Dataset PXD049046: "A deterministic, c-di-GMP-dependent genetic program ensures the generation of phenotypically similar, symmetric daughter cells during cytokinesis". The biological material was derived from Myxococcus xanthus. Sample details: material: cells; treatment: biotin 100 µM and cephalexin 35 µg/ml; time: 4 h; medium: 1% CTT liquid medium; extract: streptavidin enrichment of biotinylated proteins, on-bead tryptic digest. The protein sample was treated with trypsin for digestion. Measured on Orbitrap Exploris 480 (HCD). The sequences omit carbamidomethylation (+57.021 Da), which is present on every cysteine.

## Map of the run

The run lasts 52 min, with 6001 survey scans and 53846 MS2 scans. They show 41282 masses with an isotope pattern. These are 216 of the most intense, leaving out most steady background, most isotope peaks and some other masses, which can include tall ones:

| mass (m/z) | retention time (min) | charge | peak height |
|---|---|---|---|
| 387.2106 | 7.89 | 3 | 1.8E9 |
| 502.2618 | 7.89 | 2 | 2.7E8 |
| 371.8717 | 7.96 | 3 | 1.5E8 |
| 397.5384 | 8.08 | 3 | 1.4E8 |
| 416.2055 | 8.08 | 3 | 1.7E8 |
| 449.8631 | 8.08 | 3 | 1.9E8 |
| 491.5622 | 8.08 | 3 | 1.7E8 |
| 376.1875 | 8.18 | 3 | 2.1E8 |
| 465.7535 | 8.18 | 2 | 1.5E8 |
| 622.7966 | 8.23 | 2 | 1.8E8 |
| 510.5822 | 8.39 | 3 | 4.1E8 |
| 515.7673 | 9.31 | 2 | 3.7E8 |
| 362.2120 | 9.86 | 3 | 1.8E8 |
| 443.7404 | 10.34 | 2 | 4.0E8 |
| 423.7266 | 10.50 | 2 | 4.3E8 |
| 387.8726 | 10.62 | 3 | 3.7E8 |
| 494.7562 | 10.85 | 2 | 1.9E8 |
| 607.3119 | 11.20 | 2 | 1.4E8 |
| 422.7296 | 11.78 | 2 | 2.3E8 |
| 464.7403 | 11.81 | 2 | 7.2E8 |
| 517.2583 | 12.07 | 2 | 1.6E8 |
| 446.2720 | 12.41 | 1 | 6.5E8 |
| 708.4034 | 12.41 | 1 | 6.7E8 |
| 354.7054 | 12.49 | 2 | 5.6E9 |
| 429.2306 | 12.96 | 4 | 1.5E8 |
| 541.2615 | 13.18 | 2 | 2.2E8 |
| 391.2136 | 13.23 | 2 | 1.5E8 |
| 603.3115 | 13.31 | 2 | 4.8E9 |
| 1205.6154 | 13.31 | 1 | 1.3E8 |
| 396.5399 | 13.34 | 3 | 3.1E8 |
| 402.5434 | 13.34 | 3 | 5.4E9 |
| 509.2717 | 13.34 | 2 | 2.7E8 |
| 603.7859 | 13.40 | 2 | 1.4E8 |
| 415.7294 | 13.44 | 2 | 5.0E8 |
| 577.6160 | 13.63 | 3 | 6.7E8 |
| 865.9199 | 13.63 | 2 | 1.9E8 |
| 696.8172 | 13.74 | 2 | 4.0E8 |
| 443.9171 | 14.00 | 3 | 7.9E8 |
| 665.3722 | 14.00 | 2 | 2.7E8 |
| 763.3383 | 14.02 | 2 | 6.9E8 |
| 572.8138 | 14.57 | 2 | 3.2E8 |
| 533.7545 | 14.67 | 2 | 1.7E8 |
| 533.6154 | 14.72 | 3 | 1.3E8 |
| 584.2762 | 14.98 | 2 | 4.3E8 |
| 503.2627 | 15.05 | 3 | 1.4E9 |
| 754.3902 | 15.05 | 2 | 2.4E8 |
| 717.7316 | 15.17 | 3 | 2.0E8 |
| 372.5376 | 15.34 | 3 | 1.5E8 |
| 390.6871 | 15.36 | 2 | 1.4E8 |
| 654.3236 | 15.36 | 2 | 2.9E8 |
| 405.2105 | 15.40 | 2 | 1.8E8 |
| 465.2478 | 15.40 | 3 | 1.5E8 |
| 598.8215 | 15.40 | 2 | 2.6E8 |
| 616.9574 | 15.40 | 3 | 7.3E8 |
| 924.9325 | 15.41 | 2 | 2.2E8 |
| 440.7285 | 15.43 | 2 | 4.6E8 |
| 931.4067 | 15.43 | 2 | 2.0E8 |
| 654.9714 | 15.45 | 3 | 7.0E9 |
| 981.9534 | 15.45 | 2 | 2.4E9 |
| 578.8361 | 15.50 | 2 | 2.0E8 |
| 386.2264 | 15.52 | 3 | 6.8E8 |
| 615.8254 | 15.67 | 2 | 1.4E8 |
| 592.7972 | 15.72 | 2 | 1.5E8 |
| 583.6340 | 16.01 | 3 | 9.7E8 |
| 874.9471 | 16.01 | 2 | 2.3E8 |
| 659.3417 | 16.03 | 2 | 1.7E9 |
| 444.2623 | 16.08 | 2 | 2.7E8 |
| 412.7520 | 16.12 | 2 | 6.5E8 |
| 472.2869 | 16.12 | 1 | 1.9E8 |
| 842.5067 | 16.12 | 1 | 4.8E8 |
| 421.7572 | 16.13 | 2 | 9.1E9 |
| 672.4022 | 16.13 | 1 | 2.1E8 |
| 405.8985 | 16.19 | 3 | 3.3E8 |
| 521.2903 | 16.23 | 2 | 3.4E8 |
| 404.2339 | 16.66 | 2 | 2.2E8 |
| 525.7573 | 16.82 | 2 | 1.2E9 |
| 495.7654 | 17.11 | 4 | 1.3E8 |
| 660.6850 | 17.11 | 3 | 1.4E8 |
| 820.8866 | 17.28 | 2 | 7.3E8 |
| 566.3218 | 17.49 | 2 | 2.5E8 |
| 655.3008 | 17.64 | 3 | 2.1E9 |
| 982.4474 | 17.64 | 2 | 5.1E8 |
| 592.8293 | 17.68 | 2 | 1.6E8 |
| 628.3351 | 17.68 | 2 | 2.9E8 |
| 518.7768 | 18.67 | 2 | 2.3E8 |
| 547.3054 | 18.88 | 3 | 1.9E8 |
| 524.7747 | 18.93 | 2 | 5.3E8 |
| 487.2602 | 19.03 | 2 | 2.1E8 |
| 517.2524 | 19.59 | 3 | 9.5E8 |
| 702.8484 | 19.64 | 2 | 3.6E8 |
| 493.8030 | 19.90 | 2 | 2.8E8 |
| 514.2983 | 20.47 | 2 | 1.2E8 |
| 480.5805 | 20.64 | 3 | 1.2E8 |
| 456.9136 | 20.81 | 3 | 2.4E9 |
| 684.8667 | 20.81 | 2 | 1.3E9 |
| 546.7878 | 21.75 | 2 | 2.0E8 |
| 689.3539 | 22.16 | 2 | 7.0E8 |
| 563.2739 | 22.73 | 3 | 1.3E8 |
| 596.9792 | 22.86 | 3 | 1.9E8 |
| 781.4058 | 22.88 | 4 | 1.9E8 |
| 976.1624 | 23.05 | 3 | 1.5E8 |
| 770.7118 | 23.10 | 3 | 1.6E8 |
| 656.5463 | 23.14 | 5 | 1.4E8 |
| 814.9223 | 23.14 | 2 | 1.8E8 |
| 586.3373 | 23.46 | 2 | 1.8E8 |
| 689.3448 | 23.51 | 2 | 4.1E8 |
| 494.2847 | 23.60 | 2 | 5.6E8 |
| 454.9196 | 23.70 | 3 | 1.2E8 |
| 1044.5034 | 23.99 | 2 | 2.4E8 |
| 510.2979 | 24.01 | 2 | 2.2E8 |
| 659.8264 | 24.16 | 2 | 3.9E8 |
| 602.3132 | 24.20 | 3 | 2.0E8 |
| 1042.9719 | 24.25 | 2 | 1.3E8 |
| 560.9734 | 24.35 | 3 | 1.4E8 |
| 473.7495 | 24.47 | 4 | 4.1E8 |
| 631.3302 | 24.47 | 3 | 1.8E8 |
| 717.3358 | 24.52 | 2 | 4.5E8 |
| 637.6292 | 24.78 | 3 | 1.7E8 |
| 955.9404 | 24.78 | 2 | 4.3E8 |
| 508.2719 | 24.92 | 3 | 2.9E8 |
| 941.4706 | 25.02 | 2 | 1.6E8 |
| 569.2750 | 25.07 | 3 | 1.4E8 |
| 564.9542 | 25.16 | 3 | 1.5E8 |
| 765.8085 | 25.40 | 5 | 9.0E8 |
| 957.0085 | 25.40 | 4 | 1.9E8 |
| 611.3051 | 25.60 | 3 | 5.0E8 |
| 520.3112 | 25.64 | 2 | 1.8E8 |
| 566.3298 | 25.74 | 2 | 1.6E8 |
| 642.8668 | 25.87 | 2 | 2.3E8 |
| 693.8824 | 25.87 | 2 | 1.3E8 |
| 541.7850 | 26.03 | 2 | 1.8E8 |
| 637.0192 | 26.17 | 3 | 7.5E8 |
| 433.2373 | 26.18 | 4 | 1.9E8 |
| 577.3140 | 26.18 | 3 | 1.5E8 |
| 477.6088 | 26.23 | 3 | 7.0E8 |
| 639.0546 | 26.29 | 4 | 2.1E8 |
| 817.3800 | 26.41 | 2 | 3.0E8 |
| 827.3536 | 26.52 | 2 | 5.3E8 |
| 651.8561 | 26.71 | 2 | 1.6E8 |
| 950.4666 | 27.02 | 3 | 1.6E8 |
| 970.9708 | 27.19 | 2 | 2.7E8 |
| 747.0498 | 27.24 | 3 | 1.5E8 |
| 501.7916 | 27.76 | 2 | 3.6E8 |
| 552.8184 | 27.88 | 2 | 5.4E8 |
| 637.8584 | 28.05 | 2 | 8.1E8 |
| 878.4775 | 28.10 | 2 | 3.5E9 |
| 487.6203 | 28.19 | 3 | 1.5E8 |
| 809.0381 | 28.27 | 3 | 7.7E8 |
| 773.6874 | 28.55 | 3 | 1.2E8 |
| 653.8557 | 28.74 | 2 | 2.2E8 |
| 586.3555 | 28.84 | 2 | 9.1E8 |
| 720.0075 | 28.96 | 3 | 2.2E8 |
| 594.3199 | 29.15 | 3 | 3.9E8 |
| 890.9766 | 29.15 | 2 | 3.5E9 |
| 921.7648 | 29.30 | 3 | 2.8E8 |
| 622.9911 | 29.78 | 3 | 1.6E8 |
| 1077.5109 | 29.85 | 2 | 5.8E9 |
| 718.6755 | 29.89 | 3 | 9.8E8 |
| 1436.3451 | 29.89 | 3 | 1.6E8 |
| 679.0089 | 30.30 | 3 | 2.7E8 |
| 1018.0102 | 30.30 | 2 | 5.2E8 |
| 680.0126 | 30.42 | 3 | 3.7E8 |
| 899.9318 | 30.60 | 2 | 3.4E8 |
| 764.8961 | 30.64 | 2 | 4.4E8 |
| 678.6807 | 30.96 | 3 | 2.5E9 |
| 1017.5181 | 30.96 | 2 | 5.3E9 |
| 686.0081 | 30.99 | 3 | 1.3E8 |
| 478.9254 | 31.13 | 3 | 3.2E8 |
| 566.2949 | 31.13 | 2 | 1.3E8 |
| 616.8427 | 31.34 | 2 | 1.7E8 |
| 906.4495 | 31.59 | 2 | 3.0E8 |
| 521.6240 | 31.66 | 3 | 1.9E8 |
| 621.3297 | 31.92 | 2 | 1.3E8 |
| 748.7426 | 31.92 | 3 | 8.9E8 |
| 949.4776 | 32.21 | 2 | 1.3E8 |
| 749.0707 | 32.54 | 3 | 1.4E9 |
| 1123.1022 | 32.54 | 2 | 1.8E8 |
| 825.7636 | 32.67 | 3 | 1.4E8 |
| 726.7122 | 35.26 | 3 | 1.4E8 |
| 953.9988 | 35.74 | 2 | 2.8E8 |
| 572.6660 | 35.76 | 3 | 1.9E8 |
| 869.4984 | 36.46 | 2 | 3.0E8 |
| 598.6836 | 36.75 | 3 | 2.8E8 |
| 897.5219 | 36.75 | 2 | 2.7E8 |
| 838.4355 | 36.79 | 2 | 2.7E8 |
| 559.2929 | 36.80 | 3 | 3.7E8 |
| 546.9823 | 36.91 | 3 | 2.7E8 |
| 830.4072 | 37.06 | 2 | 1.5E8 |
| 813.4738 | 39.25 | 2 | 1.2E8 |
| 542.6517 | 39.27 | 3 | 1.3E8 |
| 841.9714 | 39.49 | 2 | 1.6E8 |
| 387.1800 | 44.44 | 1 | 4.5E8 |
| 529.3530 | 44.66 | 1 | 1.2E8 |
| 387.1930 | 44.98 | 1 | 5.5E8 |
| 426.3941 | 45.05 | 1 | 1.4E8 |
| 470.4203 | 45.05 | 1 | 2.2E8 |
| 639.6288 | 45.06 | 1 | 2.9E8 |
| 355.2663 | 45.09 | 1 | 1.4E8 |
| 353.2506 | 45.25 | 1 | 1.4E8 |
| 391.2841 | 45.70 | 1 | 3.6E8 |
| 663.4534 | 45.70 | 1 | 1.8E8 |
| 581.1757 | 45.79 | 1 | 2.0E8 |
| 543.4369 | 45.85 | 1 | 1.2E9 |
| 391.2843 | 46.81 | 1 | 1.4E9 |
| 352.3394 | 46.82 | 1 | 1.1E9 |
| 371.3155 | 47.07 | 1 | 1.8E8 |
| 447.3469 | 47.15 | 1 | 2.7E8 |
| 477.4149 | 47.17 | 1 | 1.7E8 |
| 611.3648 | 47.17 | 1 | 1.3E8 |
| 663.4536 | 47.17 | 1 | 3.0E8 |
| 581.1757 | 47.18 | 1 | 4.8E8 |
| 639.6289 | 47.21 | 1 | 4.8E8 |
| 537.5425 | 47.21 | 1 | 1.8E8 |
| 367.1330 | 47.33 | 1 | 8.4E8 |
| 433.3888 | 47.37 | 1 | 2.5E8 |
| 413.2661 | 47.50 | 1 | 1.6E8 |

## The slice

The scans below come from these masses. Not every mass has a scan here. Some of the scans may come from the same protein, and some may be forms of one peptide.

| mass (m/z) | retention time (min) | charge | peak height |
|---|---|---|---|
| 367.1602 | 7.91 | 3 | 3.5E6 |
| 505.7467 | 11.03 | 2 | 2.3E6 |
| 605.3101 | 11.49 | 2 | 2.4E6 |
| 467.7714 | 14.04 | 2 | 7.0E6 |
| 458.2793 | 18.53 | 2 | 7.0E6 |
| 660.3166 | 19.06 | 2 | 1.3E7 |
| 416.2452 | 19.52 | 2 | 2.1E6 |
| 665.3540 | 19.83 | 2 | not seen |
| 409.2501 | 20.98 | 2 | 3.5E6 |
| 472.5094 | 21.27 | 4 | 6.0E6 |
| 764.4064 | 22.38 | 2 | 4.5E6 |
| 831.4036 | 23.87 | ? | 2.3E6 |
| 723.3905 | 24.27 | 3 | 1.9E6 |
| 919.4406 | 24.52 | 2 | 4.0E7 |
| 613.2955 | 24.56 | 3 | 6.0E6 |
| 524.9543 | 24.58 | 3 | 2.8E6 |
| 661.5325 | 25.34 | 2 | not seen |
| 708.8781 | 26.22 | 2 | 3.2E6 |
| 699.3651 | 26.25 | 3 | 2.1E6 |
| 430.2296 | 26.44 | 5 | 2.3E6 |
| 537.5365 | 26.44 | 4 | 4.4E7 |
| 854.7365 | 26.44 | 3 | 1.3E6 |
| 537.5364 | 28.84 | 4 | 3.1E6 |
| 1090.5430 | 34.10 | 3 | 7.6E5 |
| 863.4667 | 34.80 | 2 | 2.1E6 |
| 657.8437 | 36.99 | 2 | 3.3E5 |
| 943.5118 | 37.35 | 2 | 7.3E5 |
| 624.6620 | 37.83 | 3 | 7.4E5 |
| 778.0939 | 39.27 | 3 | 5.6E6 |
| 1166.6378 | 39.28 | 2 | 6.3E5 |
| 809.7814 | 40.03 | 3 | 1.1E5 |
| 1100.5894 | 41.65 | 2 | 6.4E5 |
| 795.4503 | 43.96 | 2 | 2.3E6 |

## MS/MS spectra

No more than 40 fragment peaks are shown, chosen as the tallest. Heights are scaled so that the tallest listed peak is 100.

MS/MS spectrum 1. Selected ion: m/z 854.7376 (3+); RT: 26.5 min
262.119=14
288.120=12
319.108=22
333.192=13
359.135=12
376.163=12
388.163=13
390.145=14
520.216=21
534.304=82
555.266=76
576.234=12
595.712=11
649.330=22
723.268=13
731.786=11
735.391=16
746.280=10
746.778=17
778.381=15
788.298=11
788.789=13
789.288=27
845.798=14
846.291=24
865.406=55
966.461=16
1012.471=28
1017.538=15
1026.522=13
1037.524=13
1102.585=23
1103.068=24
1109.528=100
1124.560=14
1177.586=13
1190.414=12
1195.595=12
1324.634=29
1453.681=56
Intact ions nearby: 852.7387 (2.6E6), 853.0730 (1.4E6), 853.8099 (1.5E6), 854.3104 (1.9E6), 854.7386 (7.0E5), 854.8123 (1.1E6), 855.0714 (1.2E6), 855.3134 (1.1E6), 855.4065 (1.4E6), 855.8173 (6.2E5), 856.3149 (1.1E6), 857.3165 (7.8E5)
Identified fragments: y_4 at 534.304; y_5 +D at 649.330; y_6 +E at 778.381; y_7 +S at 865.406; y_8 +F at 1012.471; y_9 +P at 1109.528; y_9(2+) at 555.266; b_3 +TGE at 288.120; b_10 at 1037.524; b_11 +S at 1124.560; b_12 +A at 1195.595; b_13 +E at 1324.634; b_14 +E at 1453.681; b_12-H2O at 1177.586; internal PFSED at 576.234
ID: TGETVLLHDASAEEPFSEDPYVR
Reliability: 0.99

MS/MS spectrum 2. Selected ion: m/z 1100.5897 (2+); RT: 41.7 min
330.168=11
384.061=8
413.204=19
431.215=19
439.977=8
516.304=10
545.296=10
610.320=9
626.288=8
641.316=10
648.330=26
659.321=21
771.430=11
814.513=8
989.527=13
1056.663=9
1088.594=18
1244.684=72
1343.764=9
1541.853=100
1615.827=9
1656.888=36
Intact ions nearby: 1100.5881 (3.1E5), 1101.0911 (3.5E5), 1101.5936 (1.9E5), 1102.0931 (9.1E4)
Identified fragments: y_6 at 648.330; y_9 +ELV at 989.527; y_10 +V at 1088.594; y_12 +GV at 1244.684; y_13 +V at 1343.764; y_15 +PT at 1541.853; y_15(2+) at 771.430; y_16 +D at 1656.888; b_3 +VET at 330.168; b_4 +T at 431.215; b_6 +LD at 659.321; b_4-H2O at 413.204; b_6-H2O at 641.316
ID: VETTLDPTVGVVELVASDISR
Reliability: 0.90

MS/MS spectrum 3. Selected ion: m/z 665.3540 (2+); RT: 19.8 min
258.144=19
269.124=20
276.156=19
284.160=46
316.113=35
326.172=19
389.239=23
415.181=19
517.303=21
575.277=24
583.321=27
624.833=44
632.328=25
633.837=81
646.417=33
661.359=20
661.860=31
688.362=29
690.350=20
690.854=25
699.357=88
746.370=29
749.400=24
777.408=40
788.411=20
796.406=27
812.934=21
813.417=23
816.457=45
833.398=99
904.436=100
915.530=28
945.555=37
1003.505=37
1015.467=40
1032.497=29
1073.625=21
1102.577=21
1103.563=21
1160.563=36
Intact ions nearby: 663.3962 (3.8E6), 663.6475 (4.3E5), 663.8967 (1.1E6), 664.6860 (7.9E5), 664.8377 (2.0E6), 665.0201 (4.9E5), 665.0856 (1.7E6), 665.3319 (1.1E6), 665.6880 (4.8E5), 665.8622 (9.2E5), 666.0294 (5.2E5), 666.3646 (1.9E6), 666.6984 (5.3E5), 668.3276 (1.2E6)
Identified fragments: y_5 at 575.277; y_6 +L at 688.362; y_7 +K at 816.457; y_8 +V at 915.530; b_3 +AED at 316.113; b_4 +V at 415.181
ID: AEDVVKLAEEAR
Reliability: 0.90
Further peaks fit a co-eluting peptide: KVKPGNPLDTDTMVGAQASNDQLEK, 4+, precursor 664.84. Ions: y_2 at 276.156; y_3 at 389.239; y_5 at 632.328; y_6 at 746.370; y_7 at 833.398; y_8 at 904.436; y_9 at 1032.497

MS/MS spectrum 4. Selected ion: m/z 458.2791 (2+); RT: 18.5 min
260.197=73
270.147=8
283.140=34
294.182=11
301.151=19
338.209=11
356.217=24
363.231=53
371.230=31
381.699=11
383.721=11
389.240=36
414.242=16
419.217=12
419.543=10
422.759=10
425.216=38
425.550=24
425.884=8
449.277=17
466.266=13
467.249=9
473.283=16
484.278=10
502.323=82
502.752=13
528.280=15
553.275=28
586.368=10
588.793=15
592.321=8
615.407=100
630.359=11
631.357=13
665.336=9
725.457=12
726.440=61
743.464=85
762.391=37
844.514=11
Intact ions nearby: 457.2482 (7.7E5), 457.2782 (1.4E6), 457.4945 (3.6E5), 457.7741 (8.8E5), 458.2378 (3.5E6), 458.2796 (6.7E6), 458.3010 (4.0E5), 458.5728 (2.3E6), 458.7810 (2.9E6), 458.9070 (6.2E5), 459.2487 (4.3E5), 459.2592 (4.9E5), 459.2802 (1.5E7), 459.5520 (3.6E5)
Identified fragments: y_2 +LK at 260.197; y_3 +E at 389.240; y_4 +I at 502.323; y_5 +I at 615.407; y_6 +Q at 743.464; y_7 +T at 844.514; y_7(2+) at 422.759; b_3 +ATQ at 301.151; y_3-H2O at 371.230; y_6-H2O at 725.457; y_6-NH3 at 726.440; y_6-H2O(2+) at 363.231; b_3-H2O at 283.140; parent-H2O(2+) at 449.277; internal IIE-H2O at 338.209; internal IIE at 356.217; internal QIIE at 484.278
ID: ATQIIELK
Reliability: 0.99

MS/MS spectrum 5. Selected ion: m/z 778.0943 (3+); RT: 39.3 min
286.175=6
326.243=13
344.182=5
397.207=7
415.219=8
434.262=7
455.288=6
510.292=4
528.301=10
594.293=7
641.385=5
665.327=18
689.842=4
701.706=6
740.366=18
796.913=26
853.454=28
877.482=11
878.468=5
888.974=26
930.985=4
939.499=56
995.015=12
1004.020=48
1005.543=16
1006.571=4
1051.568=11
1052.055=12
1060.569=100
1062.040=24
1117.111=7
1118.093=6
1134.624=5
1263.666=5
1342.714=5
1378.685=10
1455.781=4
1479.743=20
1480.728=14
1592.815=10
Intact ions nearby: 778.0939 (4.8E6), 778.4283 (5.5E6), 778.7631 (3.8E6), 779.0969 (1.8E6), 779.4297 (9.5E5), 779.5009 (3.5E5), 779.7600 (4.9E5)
Identified fragments: y_4 at 434.262; y_5 +C at 594.293; y_6 +A at 665.327; y_8 +VI at 877.482; y_10 +EK at 1134.624; y_11 +E at 1263.666; y_12 +D at 1378.685; y_12(2+) at 689.842; y_13 +T at 1479.743; y_13(2+) at 740.366; y_14 +L at 1592.815; y_14(2+) at 796.913; y_15(2+) +L at 853.454; y_16(2+) +A at 888.974; y_17(2+) +T at 939.499; y_18(2+) +E at 1004.020; y_19(2+) +L at 1060.569; y_20(2+) +I at 1117.111; b_3 +VIL at 326.243; b_4 +E at 455.288; b_13 at 1455.781; y_17-NH3(2+) at 930.985; y_18-H2O(2+) at 995.015; y_19-H2O(2+) at 1051.568; y_19-NH3(2+) at 1052.055; internal TAL at 286.175; internal LET at 344.182; internal LETA at 415.219
ID: VILETALLTDEEKVIACSLSK
Reliability: 0.99

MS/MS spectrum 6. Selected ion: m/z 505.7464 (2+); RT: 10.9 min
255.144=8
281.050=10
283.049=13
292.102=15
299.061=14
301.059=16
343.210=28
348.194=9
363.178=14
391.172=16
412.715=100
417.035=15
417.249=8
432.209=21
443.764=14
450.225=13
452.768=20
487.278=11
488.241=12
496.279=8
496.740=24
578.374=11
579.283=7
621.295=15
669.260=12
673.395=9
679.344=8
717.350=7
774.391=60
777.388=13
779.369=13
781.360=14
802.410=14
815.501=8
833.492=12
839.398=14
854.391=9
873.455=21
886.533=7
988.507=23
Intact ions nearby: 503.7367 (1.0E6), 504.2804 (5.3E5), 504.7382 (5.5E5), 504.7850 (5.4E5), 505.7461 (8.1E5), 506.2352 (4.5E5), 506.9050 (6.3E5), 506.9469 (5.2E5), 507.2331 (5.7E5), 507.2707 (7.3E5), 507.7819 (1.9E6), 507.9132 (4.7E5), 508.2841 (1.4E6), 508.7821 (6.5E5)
Identified fragments: -
ID: none found

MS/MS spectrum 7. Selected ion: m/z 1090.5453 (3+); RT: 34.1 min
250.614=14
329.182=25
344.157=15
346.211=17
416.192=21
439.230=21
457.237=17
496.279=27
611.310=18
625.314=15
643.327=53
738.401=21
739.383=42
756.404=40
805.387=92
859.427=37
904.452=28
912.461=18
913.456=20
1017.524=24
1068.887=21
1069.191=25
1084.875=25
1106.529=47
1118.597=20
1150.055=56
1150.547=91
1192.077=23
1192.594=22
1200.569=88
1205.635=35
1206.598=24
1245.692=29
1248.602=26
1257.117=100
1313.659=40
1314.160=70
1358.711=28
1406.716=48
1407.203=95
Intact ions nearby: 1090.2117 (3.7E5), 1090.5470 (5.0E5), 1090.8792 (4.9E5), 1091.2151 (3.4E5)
Identified fragments: -
ID: no reliable match

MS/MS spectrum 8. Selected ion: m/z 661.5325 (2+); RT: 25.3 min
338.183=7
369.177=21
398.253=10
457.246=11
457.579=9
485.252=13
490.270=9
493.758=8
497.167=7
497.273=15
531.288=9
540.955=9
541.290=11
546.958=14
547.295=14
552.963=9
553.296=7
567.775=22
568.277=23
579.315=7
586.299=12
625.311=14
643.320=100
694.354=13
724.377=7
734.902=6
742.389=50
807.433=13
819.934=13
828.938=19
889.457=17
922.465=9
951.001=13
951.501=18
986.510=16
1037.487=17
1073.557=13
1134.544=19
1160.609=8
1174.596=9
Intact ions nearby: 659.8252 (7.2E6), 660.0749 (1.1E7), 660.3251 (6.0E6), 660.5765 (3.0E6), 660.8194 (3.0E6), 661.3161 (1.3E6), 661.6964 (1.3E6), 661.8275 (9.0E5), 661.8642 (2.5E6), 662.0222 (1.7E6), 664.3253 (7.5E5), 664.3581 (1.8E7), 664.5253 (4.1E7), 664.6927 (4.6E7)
Identified fragments: -
ID: unidentified

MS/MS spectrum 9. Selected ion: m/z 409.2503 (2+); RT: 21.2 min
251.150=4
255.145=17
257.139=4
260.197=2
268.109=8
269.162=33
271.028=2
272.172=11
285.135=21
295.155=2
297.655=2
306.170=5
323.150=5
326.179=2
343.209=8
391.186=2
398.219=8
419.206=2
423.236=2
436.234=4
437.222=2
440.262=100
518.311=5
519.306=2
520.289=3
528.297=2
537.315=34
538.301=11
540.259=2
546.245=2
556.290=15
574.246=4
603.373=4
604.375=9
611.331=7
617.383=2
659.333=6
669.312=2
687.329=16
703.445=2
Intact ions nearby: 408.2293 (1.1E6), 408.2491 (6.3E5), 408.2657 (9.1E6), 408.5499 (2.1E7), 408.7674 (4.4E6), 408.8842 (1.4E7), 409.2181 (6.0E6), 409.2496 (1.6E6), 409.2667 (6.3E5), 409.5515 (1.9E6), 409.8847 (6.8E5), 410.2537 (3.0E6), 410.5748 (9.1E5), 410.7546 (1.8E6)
Identified fragments: -
ID: no reliable match
A peptide near this m/z would explain some peaks: FHLTGMPPAPR, 3+, precursor 408.55. Ions: y_2 at 272.172; b_2 at 285.135; y_3 at 343.209; b_3 at 398.219; y_4 at 440.262; y_5 at 537.315; b_5 at 556.290; b_6 at 687.329

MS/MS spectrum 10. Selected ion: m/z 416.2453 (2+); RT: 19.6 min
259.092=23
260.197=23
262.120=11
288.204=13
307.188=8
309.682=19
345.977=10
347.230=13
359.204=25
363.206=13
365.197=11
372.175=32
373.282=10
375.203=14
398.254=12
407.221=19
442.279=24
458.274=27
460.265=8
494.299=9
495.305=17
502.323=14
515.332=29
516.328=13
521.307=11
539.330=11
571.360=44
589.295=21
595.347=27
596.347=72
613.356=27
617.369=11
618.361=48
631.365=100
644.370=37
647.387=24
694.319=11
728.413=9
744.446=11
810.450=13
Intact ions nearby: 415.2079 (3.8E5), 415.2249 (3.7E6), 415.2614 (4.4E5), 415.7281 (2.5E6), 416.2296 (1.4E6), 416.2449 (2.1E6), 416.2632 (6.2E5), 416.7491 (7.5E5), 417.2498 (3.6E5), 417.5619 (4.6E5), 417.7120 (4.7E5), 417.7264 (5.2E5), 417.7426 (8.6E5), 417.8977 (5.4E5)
Identified fragments: y_2 +LK at 260.197; y_3 +S at 347.230; b_2 +EE at 259.092; b_3 +L at 372.175
ID: EELLSLK
Reliability: 0.80
Alternative assignments: EEILSLK (0.10)
The sequence fits with Ile and with Leu.

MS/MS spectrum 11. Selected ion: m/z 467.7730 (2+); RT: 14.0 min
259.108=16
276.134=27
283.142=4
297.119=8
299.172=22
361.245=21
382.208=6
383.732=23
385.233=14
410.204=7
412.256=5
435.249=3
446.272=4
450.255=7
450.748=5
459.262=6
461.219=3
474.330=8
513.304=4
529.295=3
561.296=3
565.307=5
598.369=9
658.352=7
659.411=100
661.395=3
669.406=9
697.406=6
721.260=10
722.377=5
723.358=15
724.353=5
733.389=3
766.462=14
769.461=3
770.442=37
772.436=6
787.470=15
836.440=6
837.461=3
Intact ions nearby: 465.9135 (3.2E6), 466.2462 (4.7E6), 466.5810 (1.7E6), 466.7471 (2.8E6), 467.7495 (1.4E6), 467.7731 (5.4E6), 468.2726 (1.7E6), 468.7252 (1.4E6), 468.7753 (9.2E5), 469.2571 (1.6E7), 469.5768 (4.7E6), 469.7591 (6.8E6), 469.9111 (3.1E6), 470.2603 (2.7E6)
Identified fragments: y_3 +ITK at 361.245; y_4 +I at 474.330; y_6 +GQ at 659.411; y_7 +Q at 787.470; b_2 +FQ at 276.134; b_4 +GQ at 461.219; y_7-H2O at 769.461; y_7-NH3 at 770.442; y_7-H2O(2+) at 385.233; b_2-NH3 at 259.108; parent-NH3(2+) at 459.262; internal GQI at 299.172; internal GQII at 412.256
ID: FQGQIITK
Reliability: 0.99

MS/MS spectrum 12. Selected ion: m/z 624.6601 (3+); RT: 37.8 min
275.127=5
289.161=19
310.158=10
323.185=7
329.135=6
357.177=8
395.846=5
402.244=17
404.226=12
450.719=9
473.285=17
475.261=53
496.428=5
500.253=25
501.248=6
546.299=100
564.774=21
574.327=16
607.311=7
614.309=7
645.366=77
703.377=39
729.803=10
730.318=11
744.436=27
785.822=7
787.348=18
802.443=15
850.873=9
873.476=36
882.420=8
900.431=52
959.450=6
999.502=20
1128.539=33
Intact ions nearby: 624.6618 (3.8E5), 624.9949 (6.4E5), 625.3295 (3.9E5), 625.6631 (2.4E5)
Identified fragments: -
ID: none found

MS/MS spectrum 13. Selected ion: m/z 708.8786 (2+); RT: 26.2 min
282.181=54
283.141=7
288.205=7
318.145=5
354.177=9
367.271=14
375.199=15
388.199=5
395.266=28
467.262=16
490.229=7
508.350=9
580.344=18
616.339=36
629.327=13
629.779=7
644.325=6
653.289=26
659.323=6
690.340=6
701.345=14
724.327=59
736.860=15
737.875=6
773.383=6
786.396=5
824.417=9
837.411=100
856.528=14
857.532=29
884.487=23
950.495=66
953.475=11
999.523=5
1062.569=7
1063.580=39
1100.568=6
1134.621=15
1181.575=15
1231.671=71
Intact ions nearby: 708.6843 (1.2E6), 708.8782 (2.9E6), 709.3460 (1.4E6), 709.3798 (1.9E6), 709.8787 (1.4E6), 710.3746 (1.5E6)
Identified fragments: y_3 +AER at 375.199; y_4 +D at 490.229; y_5 +Y at 653.289; y_6 +A at 724.327; y_7 +L at 837.411; y_8 +I at 950.495; y_9 +L at 1063.580; y_10 +A at 1134.621; y_11 +P at 1231.671; y_11(2+) at 616.339; b_3 +GQP at 283.141; b_4 +A at 354.177; b_5 +L at 467.262; b_6 +I at 580.344; internal PAL at 282.181; internal PALI at 395.266; internal PALIL at 508.350
ID: GQPALILAYDAER
Reliability: 0.99

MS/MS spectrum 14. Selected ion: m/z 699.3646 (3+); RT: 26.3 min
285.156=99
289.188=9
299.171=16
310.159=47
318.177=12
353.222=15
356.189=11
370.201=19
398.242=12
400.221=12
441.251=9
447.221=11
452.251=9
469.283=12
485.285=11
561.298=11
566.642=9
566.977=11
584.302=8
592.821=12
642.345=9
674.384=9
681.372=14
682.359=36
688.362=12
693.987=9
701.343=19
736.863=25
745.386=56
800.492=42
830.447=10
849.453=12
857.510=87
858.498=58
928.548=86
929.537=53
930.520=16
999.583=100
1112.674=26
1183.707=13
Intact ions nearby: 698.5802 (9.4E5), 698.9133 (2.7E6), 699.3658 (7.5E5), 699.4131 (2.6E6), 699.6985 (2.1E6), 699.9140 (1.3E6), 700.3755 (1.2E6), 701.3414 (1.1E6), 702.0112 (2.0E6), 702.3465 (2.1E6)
Identified fragments: y_4 at 318.177; y_5 +E at 447.221; y_8 +GAI at 688.362; y_9 +G at 745.386; b_5 at 400.221; b_7 +IE at 642.345; b_11(2+) at 584.302
ID: ALSGAIEGGGK[Biotin]ALGGAIEGGGK
Reliability: 0.35

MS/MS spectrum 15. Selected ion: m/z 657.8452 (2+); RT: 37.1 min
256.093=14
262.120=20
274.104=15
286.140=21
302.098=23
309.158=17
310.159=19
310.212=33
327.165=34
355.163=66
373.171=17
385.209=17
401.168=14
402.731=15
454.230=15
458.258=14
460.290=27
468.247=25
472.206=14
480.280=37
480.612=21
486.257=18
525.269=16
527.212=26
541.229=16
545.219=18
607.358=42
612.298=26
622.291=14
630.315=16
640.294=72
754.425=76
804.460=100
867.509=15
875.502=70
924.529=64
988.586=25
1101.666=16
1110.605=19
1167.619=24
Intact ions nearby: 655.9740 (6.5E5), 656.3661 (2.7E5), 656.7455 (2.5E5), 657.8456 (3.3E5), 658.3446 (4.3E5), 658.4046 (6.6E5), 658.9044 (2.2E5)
Identified fragments: -
ID: no reliable match

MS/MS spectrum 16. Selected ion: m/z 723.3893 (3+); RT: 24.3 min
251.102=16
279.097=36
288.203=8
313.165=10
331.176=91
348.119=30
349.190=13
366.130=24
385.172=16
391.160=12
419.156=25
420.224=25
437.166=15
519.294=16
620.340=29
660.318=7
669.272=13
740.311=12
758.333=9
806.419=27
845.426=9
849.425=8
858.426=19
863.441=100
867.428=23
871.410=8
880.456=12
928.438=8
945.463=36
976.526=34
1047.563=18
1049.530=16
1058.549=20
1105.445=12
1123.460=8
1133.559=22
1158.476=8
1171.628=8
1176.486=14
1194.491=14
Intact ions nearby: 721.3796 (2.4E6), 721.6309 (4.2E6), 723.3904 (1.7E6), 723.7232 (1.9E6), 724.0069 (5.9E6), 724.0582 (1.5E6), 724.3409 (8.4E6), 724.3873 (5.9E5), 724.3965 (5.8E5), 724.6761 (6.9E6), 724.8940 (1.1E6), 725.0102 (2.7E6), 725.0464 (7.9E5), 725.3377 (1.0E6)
Identified fragments: -
ID: not identified

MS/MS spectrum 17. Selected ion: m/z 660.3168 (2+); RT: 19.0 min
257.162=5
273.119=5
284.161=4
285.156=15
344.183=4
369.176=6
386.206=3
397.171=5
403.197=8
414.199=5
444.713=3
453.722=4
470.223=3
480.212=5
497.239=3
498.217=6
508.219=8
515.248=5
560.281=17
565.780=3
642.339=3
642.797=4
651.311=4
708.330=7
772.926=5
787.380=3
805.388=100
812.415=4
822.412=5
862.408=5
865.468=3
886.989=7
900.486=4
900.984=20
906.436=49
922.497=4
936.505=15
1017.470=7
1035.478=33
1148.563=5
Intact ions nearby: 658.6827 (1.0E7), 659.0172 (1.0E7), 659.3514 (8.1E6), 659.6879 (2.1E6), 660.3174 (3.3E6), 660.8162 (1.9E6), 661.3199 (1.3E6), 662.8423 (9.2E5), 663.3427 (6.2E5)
Identified fragments: y_4 at 508.219; y_6 +SL at 708.330; y_7 +P at 805.388; y_7(2+) at 403.197; y_8 +T at 906.436; y_8(2+) at 453.722; y_9 +E at 1035.478; y_10 +L at 1148.563; b_3 +GNL at 285.156; b_4 +E at 414.199; b_5 +T at 515.248; b_8 +PSL at 812.415; y_2-NH3 at 273.119; y_7-H2O at 787.380; y_8-H2O(2+) at 444.713; y_9-H2O at 1017.470; y_10-H2O(2+) at 565.780; b_4-NH3 at 397.171; b_5-H2O at 497.239; b_5-NH3 at 498.217; a_3 at 257.162; a_4 at 386.206; parent-H2O(2+) at 651.311; internal LET at 344.183
ID: GNLETPSLSMDR
Reliability: 0.99

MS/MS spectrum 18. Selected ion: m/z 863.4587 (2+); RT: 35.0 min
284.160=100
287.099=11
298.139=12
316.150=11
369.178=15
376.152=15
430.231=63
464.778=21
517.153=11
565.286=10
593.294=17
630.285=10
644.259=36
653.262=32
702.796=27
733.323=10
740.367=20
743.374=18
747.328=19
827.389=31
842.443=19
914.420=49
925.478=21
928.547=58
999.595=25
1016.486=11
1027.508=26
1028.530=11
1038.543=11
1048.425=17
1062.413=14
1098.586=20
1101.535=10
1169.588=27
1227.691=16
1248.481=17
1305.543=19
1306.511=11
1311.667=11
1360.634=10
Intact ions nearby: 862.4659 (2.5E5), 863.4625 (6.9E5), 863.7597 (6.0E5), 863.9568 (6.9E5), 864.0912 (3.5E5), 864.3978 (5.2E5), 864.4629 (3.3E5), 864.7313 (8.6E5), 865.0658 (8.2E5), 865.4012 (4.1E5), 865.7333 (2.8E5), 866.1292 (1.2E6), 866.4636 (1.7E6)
Identified fragments: y_3 +PAP at 284.160; b_3 +VES at 316.150; b_9 at 740.367; b_11 +EF at 1016.486; b_3-H2O at 298.139; b_4-H2O at 369.178; b_14-H2O at 1311.667
ID: VESAPGAGAEFIVTLPAP
Reliability: 0.60
Further peaks fit a co-eluting peptide: YDAHPM[Oxidation]SMVSSTVAALSSFYPDAK, 3+, precursor 864.40. Ions: y_4 at 430.231; y_5 at 593.294; y_7 at 827.389; y_8 at 914.420; y_9 at 1027.508; b_9 at 1048.425; y_11 at 1169.588

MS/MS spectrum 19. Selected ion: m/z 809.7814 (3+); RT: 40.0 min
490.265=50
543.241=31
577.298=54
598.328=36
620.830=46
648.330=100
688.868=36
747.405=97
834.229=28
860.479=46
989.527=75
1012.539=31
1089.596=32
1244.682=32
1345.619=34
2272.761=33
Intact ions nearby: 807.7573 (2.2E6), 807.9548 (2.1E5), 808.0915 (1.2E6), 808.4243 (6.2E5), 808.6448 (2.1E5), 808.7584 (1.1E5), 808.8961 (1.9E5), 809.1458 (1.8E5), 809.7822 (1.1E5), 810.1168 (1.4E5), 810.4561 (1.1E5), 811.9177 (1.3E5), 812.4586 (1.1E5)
Against scan 2, the neutral mass is about 227.16 Da heavier. The peaks in common include that scan's y_6, y_9 and y_12.
Identified fragments: y_4 at 490.265; y_5 +S at 577.298; y_6 +A at 648.330; y_7 +V at 747.405; y_8 +L at 860.479; y_9 +E at 989.527; y_12 +GVV at 1244.682
ID: VKVETTLDPTVGVVELVASDISR
Reliability: 0.90

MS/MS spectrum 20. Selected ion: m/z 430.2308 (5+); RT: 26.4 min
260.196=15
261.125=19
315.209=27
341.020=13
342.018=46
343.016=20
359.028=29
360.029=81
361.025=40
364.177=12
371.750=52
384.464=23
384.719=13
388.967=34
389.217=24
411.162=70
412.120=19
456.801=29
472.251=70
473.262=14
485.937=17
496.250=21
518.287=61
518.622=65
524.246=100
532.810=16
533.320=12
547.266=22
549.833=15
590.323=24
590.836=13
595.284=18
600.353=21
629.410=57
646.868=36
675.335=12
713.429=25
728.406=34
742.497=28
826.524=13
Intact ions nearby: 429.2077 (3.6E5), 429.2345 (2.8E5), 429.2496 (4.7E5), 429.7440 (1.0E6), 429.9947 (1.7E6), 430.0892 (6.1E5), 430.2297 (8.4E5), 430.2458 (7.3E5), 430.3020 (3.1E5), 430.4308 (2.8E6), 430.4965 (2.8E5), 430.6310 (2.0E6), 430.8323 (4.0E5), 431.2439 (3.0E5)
Identified fragments: y_4 at 472.251; y_5 +K at 600.353; y_6 +L at 713.429; y_7 +L at 826.524; y_9(2+) +HT at 532.810; y_10(2+) +D at 590.323; y_11(2+) +I at 646.868; y_12(2+) +Y at 728.406; y_12(3+) at 485.937; y_13(3+) +P at 518.287; b_4 at 411.162; b_5 +L at 524.246; b_6 +A at 595.284; a_5 at 496.250; internal PY at 261.125; y_13(3+) 13C at 518.622
ID: SHADLAPYIDHTLLKPEAR
Reliability: 0.99

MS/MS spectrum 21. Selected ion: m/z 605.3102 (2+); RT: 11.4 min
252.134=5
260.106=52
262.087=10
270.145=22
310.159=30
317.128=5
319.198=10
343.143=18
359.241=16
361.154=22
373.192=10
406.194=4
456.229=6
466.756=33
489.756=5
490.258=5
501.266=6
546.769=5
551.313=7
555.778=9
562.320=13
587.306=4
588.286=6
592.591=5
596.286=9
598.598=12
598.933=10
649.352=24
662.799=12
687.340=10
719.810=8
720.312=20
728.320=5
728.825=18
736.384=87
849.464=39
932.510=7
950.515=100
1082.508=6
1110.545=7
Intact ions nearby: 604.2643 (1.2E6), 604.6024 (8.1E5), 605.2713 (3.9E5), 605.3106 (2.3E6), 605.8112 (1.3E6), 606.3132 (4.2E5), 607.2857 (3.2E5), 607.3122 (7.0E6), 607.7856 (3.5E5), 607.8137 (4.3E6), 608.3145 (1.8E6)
Identified fragments: y_3 +TAK at 319.198; y_6 +GSV at 562.320; y_7 +S at 649.352; y_8 +S at 736.384; y_9 +I at 849.464; y_10 +T at 950.515; y_11 +C at 1110.545; y_11(2+) at 555.778; b_2 +VC at 260.106; b_3 +T at 361.154; y_10-H2O at 932.510; y_10-H2O(2+) at 466.756; y_11-H2O(2+) at 546.769; b_3-H2O at 343.143; b_4-H2O at 456.229; internal CT at 262.087
ID: VCTISSGSVTAK
Reliability: 0.99

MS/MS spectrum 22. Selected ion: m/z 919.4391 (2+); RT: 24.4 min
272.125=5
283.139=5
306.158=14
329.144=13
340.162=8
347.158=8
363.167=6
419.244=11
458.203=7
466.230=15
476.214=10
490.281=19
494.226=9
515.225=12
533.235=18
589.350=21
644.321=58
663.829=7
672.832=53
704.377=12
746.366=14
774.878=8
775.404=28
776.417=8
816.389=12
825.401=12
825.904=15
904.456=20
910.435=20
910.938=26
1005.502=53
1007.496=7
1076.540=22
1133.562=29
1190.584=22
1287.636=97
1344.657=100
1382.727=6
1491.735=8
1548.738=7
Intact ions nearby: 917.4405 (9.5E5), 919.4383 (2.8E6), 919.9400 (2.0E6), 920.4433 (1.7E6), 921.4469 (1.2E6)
Identified fragments: y_2 +MR at 306.158; y_3 +L at 419.244; y_4 +A at 490.281; y_5 +V at 589.350; y_6 +D at 704.377; y_8 +EA at 904.456; y_9 +T at 1005.502; y_10 +A at 1076.540; y_11 +G at 1133.562; y_12 +G at 1190.584; y_13 +P at 1287.636; y_13(2+) at 644.321; y_14 +G at 1344.657; y_14(2+) at 672.832; y_15 +F at 1491.735; y_15(2+) at 746.366; y_16 +G at 1548.738; y_16(2+) at 774.878; y_17(2+) +T at 825.401; b_4 at 347.158; b_5 +F at 494.226; y_14-H2O(2+) at 663.829; y_17-H2O(2+) at 816.389; b_3-H2O at 272.125; b_4-H2O at 329.144; b_5-H2O at 476.214; b_6-H2O at 533.235; a_5 at 466.230; parent-H2O(2+) at 910.435; internal PGGA at 283.139; internal TGFG at 363.167; y_17(2+) 13C at 825.904; parent-H2O(2+) 13C at 910.938
ID: TSTGFGPGGATEADVALMR
Reliability: 0.99

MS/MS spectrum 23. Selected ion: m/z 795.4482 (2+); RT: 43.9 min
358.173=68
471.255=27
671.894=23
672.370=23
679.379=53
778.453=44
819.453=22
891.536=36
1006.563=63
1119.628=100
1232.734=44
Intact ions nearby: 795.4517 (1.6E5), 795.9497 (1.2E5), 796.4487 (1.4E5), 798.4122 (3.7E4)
Identified fragments: y_6 at 679.379; y_7 +V at 778.453; y_8 +I at 891.536; y_9 +D at 1006.563; y_10 +L at 1119.628; y_11 +I at 1232.734; b_4 at 358.173; b_5 +I at 471.255; y_12-H2O(2+) at 671.894; y_12-NH3(2+) at 672.370
ID: SAAQILDIVFTNIGK
Reliability: 0.90

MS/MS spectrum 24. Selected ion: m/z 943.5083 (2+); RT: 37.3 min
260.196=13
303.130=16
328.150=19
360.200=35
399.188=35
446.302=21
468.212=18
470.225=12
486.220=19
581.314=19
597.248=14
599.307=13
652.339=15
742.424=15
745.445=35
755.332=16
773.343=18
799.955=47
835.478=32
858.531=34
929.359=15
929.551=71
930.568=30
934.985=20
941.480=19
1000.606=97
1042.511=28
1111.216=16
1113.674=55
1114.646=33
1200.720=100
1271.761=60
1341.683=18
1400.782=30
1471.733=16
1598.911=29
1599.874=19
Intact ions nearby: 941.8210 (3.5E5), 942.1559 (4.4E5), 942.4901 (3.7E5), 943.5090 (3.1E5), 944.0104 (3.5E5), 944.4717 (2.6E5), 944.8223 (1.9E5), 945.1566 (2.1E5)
Identified fragments: y_2 +IK at 260.196; y_4 +SV at 446.302; y_7 +DLA at 745.445; y_8 +L at 858.531; y_9 +A at 929.551; y_10 +A at 1000.606; y_11 +L at 1113.674; y_12 +S at 1200.720; y_13 +A at 1271.761; y_14 +E at 1400.782; y_16 +PT at 1598.911; y_16(2+) at 799.955; y_17(2+) +A at 835.478; b_5 at 486.220; b_8 +EAS at 773.343; y_15-H2O(2+) at 742.424; b_5-H2O at 468.212; b_6-H2O at 597.248; b_8-H2O at 755.332; parent-NH3(2+) at 934.985; internal PTE at 328.150; internal APTE at 399.188; internal PTEASL at 599.307
ID: TDAPTEASLAALDLASVIK
Reliability: 0.99

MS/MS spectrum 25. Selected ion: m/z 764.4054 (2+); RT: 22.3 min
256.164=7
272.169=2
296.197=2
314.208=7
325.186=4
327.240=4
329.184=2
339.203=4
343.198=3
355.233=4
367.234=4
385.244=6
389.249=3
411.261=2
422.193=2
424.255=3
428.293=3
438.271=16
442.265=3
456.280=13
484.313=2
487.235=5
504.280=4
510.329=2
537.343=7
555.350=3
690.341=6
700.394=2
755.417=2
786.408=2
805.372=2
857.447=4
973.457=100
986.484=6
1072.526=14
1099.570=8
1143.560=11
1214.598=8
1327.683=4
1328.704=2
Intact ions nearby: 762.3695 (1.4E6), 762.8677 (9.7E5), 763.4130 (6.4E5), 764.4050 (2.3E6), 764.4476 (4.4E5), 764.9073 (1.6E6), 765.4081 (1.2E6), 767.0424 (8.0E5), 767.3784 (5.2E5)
Identified fragments: y_3 +ITR at 389.249; y_4 +D at 504.280; y_6 +AD at 690.341; y_7 +D at 805.372; y_9 +PA at 973.457; y_9(2+) at 487.235; y_10 +V at 1072.526; y_11 +A at 1143.560; y_12 +A at 1214.598; y_13 +L at 1327.683; b_3 +TVL at 314.208; b_4 +A at 385.244; b_5 +A at 456.280; b_6 +V at 555.350; b_3-H2O at 296.197; b_4-H2O at 367.234; b_5-H2O at 438.271; b_6-H2O at 537.343; internal LAA at 256.164; internal AAVP at 339.203; internal VLAA at 355.233
ID: TVLAAVPADADDITR
Reliability: 0.99

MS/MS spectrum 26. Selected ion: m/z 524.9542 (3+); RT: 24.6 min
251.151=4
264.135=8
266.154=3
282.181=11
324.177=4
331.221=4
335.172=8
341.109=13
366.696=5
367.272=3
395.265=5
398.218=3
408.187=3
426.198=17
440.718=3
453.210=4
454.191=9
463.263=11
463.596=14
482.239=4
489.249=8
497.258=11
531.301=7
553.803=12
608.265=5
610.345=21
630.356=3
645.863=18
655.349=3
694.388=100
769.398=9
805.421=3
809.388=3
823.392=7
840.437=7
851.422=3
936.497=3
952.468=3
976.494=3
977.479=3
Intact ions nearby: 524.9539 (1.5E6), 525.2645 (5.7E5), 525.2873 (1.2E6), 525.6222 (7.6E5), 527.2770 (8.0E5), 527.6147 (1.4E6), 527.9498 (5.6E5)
Against scan 13, this peptide measures about 156.10 Da heavier. Moved by the same mass, divided by the ion's charge: scan 13's y_3 to 531.301 (y_4 here), y_5 to 809.388 (y_6 here), y_11(2+) to 694.388 (y_12(2+) here).
Identified fragments: y_2 +RR at 331.221; y_4 +AE at 531.301; y_4(2+) at 266.154; y_6 +YD at 809.388; y_7(2+) +A at 440.718; y_8(2+) +L at 497.258; y_9(2+) +I at 553.803; y_10(2+) +L at 610.345; y_11(2+) +A at 645.863; y_12(2+) +P at 694.388; y_12(3+) at 463.263; y_8-NH3 at 976.494; internal PAL at 282.181; internal PALI at 395.265; y_12(3+) 13C at 463.596
ID: GQPALILAYDAERR
Reliability: 0.99

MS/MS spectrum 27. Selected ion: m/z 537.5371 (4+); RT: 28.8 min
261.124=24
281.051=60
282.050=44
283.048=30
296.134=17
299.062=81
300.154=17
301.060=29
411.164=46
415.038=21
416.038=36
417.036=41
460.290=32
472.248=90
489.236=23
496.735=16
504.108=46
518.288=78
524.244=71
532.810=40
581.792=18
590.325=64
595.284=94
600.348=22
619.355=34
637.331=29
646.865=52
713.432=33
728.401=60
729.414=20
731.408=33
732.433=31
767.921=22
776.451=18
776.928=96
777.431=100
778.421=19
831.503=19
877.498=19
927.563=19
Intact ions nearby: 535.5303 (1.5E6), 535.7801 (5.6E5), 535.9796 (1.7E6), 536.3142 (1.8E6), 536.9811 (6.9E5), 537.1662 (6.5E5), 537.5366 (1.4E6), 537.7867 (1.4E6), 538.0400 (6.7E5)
Same neutral mass as scan 20, at another charge, but 2 min later. Recurring here: that scan's y_4, y_5, y_6, y_9(2+), y_10(2+), y_11(2+), y_12(2+) and y_13(3+).
Identified fragments: y_4 at 472.248; y_5 +K at 600.348; y_6 +L at 713.432; y_8 +TL at 927.563; y_9(2+) +H at 532.810; y_10(2+) +D at 590.325; y_11(2+) +I at 646.865; y_12(2+) +Y at 728.401; y_13(2+) +P at 776.928; y_13(3+) at 518.288; b_3 +SHA at 296.134; b_4 +D at 411.164; b_5 +L at 524.244; b_6 +A at 595.284; y_13-H2O(2+) at 767.921; internal PY at 261.124; internal ADL at 300.154; internal PYID at 489.236; y_13(2+) 13C at 777.431
ID: SHADLAPYIDHTLLKPEAR
Reliability: 0.99

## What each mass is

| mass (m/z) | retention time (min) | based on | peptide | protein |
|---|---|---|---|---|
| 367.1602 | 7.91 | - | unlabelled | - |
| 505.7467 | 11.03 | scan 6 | unlabelled | - |
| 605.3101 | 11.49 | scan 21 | VCTISSGSVTAK | DUF1449 family protein (A0A7Y4IDJ7) |
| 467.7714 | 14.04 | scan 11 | FQGQIITK | Cell shape determination protein CcmA (A0AAE6G7V4) |
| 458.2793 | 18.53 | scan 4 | ATQIIELK | Cell shape determination protein CcmA (A0AAE6G7V4) |
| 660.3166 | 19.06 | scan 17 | GNLETPSLSMDR | Cell shape determination protein CcmA (A0AAE6G7V4) |
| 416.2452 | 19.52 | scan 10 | EELLSLK (I or L uncertain) | - |
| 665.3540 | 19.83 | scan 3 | AEDVVKLAEEAR | deoC |
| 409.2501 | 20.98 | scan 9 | unlabelled | - |
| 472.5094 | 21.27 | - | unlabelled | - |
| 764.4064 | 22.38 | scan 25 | TVLAAVPADADDITR | Dipeptidyl-peptidase (A0AAE6KRY0) |
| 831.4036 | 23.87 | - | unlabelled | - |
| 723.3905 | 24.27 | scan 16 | unlabelled | - |
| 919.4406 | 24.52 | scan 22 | TSTGFGPGGATEADVALMR | deoC |
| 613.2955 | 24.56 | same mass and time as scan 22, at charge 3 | TSTGFGPGGATEADVALMR | deoC |
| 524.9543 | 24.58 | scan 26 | GQPALILAYDAERR | DUF1449 family protein (A0A7Y4IDJ7) |
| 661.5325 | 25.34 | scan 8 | unlabelled | - |
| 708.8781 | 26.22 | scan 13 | GQPALILAYDAER | DUF1449 family protein (A0A7Y4IDJ7) |
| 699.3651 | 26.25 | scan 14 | ALSGAIEGGGK[Biotin]ALGGAIEGGGK (only a guess) | DUF1449 family protein (A0A7Y4IDJ7), if the peptide is right |
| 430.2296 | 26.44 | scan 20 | SHADLAPYIDHTLLKPEAR | deoC |
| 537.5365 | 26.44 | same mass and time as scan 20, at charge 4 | SHADLAPYIDHTLLKPEAR | deoC |
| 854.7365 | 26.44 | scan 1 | TGETVLLHDASAEEPFSEDPYVR | histidine kinase (Q1D542) |
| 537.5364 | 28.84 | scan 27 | SHADLAPYIDHTLLKPEAR | deoC |
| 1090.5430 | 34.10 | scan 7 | unlabelled | - |
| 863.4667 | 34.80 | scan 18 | VESAPGAGAEFIVTLPAP (uncertain) | histidine kinase (Q1D542), if the peptide is right |
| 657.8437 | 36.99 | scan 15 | unlabelled | - |
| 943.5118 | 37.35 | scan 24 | TDAPTEASLAALDLASVIK | histidine kinase (Q1D542) |
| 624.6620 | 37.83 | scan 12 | unlabelled | - |
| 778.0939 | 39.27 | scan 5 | VILETALLTDEEKVIACSLSK | deoC |
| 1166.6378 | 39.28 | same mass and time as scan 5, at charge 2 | VILETALLTDEEKVIACSLSK | deoC |
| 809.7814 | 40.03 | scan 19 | VKVETTLDPTVGVVELVASDISR | histidine kinase (Q1D542) |
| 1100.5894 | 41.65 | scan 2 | VETTLDPTVGVVELVASDISR | histidine kinase (Q1D542) |
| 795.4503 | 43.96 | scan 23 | SAAQILDIVFTNIGK | HU family DNA-binding protein (A0A4Y6BKB6) |

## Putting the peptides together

- Scans 1, 2, 19 and 24: 4 peptides of histidine kinase (MXAN_4053, Q1D542). These scans cover residues 1286-1304, 1383-1405 and 1633-1655 of its 1764 residues. Scan 18 may belong here too.
- Scans 3, 5, 20, 22 and 27: 4 peptides of Deoxyribose-phosphate aldolase (deoC, Q1D0G6). These scans cover residues 6-36, 130-150 and 159-177 of its 227 residues.
- Scans 4, 11 and 17: 3 peptides of Cell shape determination protein CcmA (BHS09_37405, A0AAE6G7V4). These scans cover residues 57-64, 96-103 and 110-121 of its 150 residues.
- Scans 13, 21 and 26: 3 peptides of DUF1449 family protein (HNV28_01815, A0A7Y4IDJ7). These scans cover residues 205-216 and 244-257 of its 291 residues. Scan 14 may belong here too.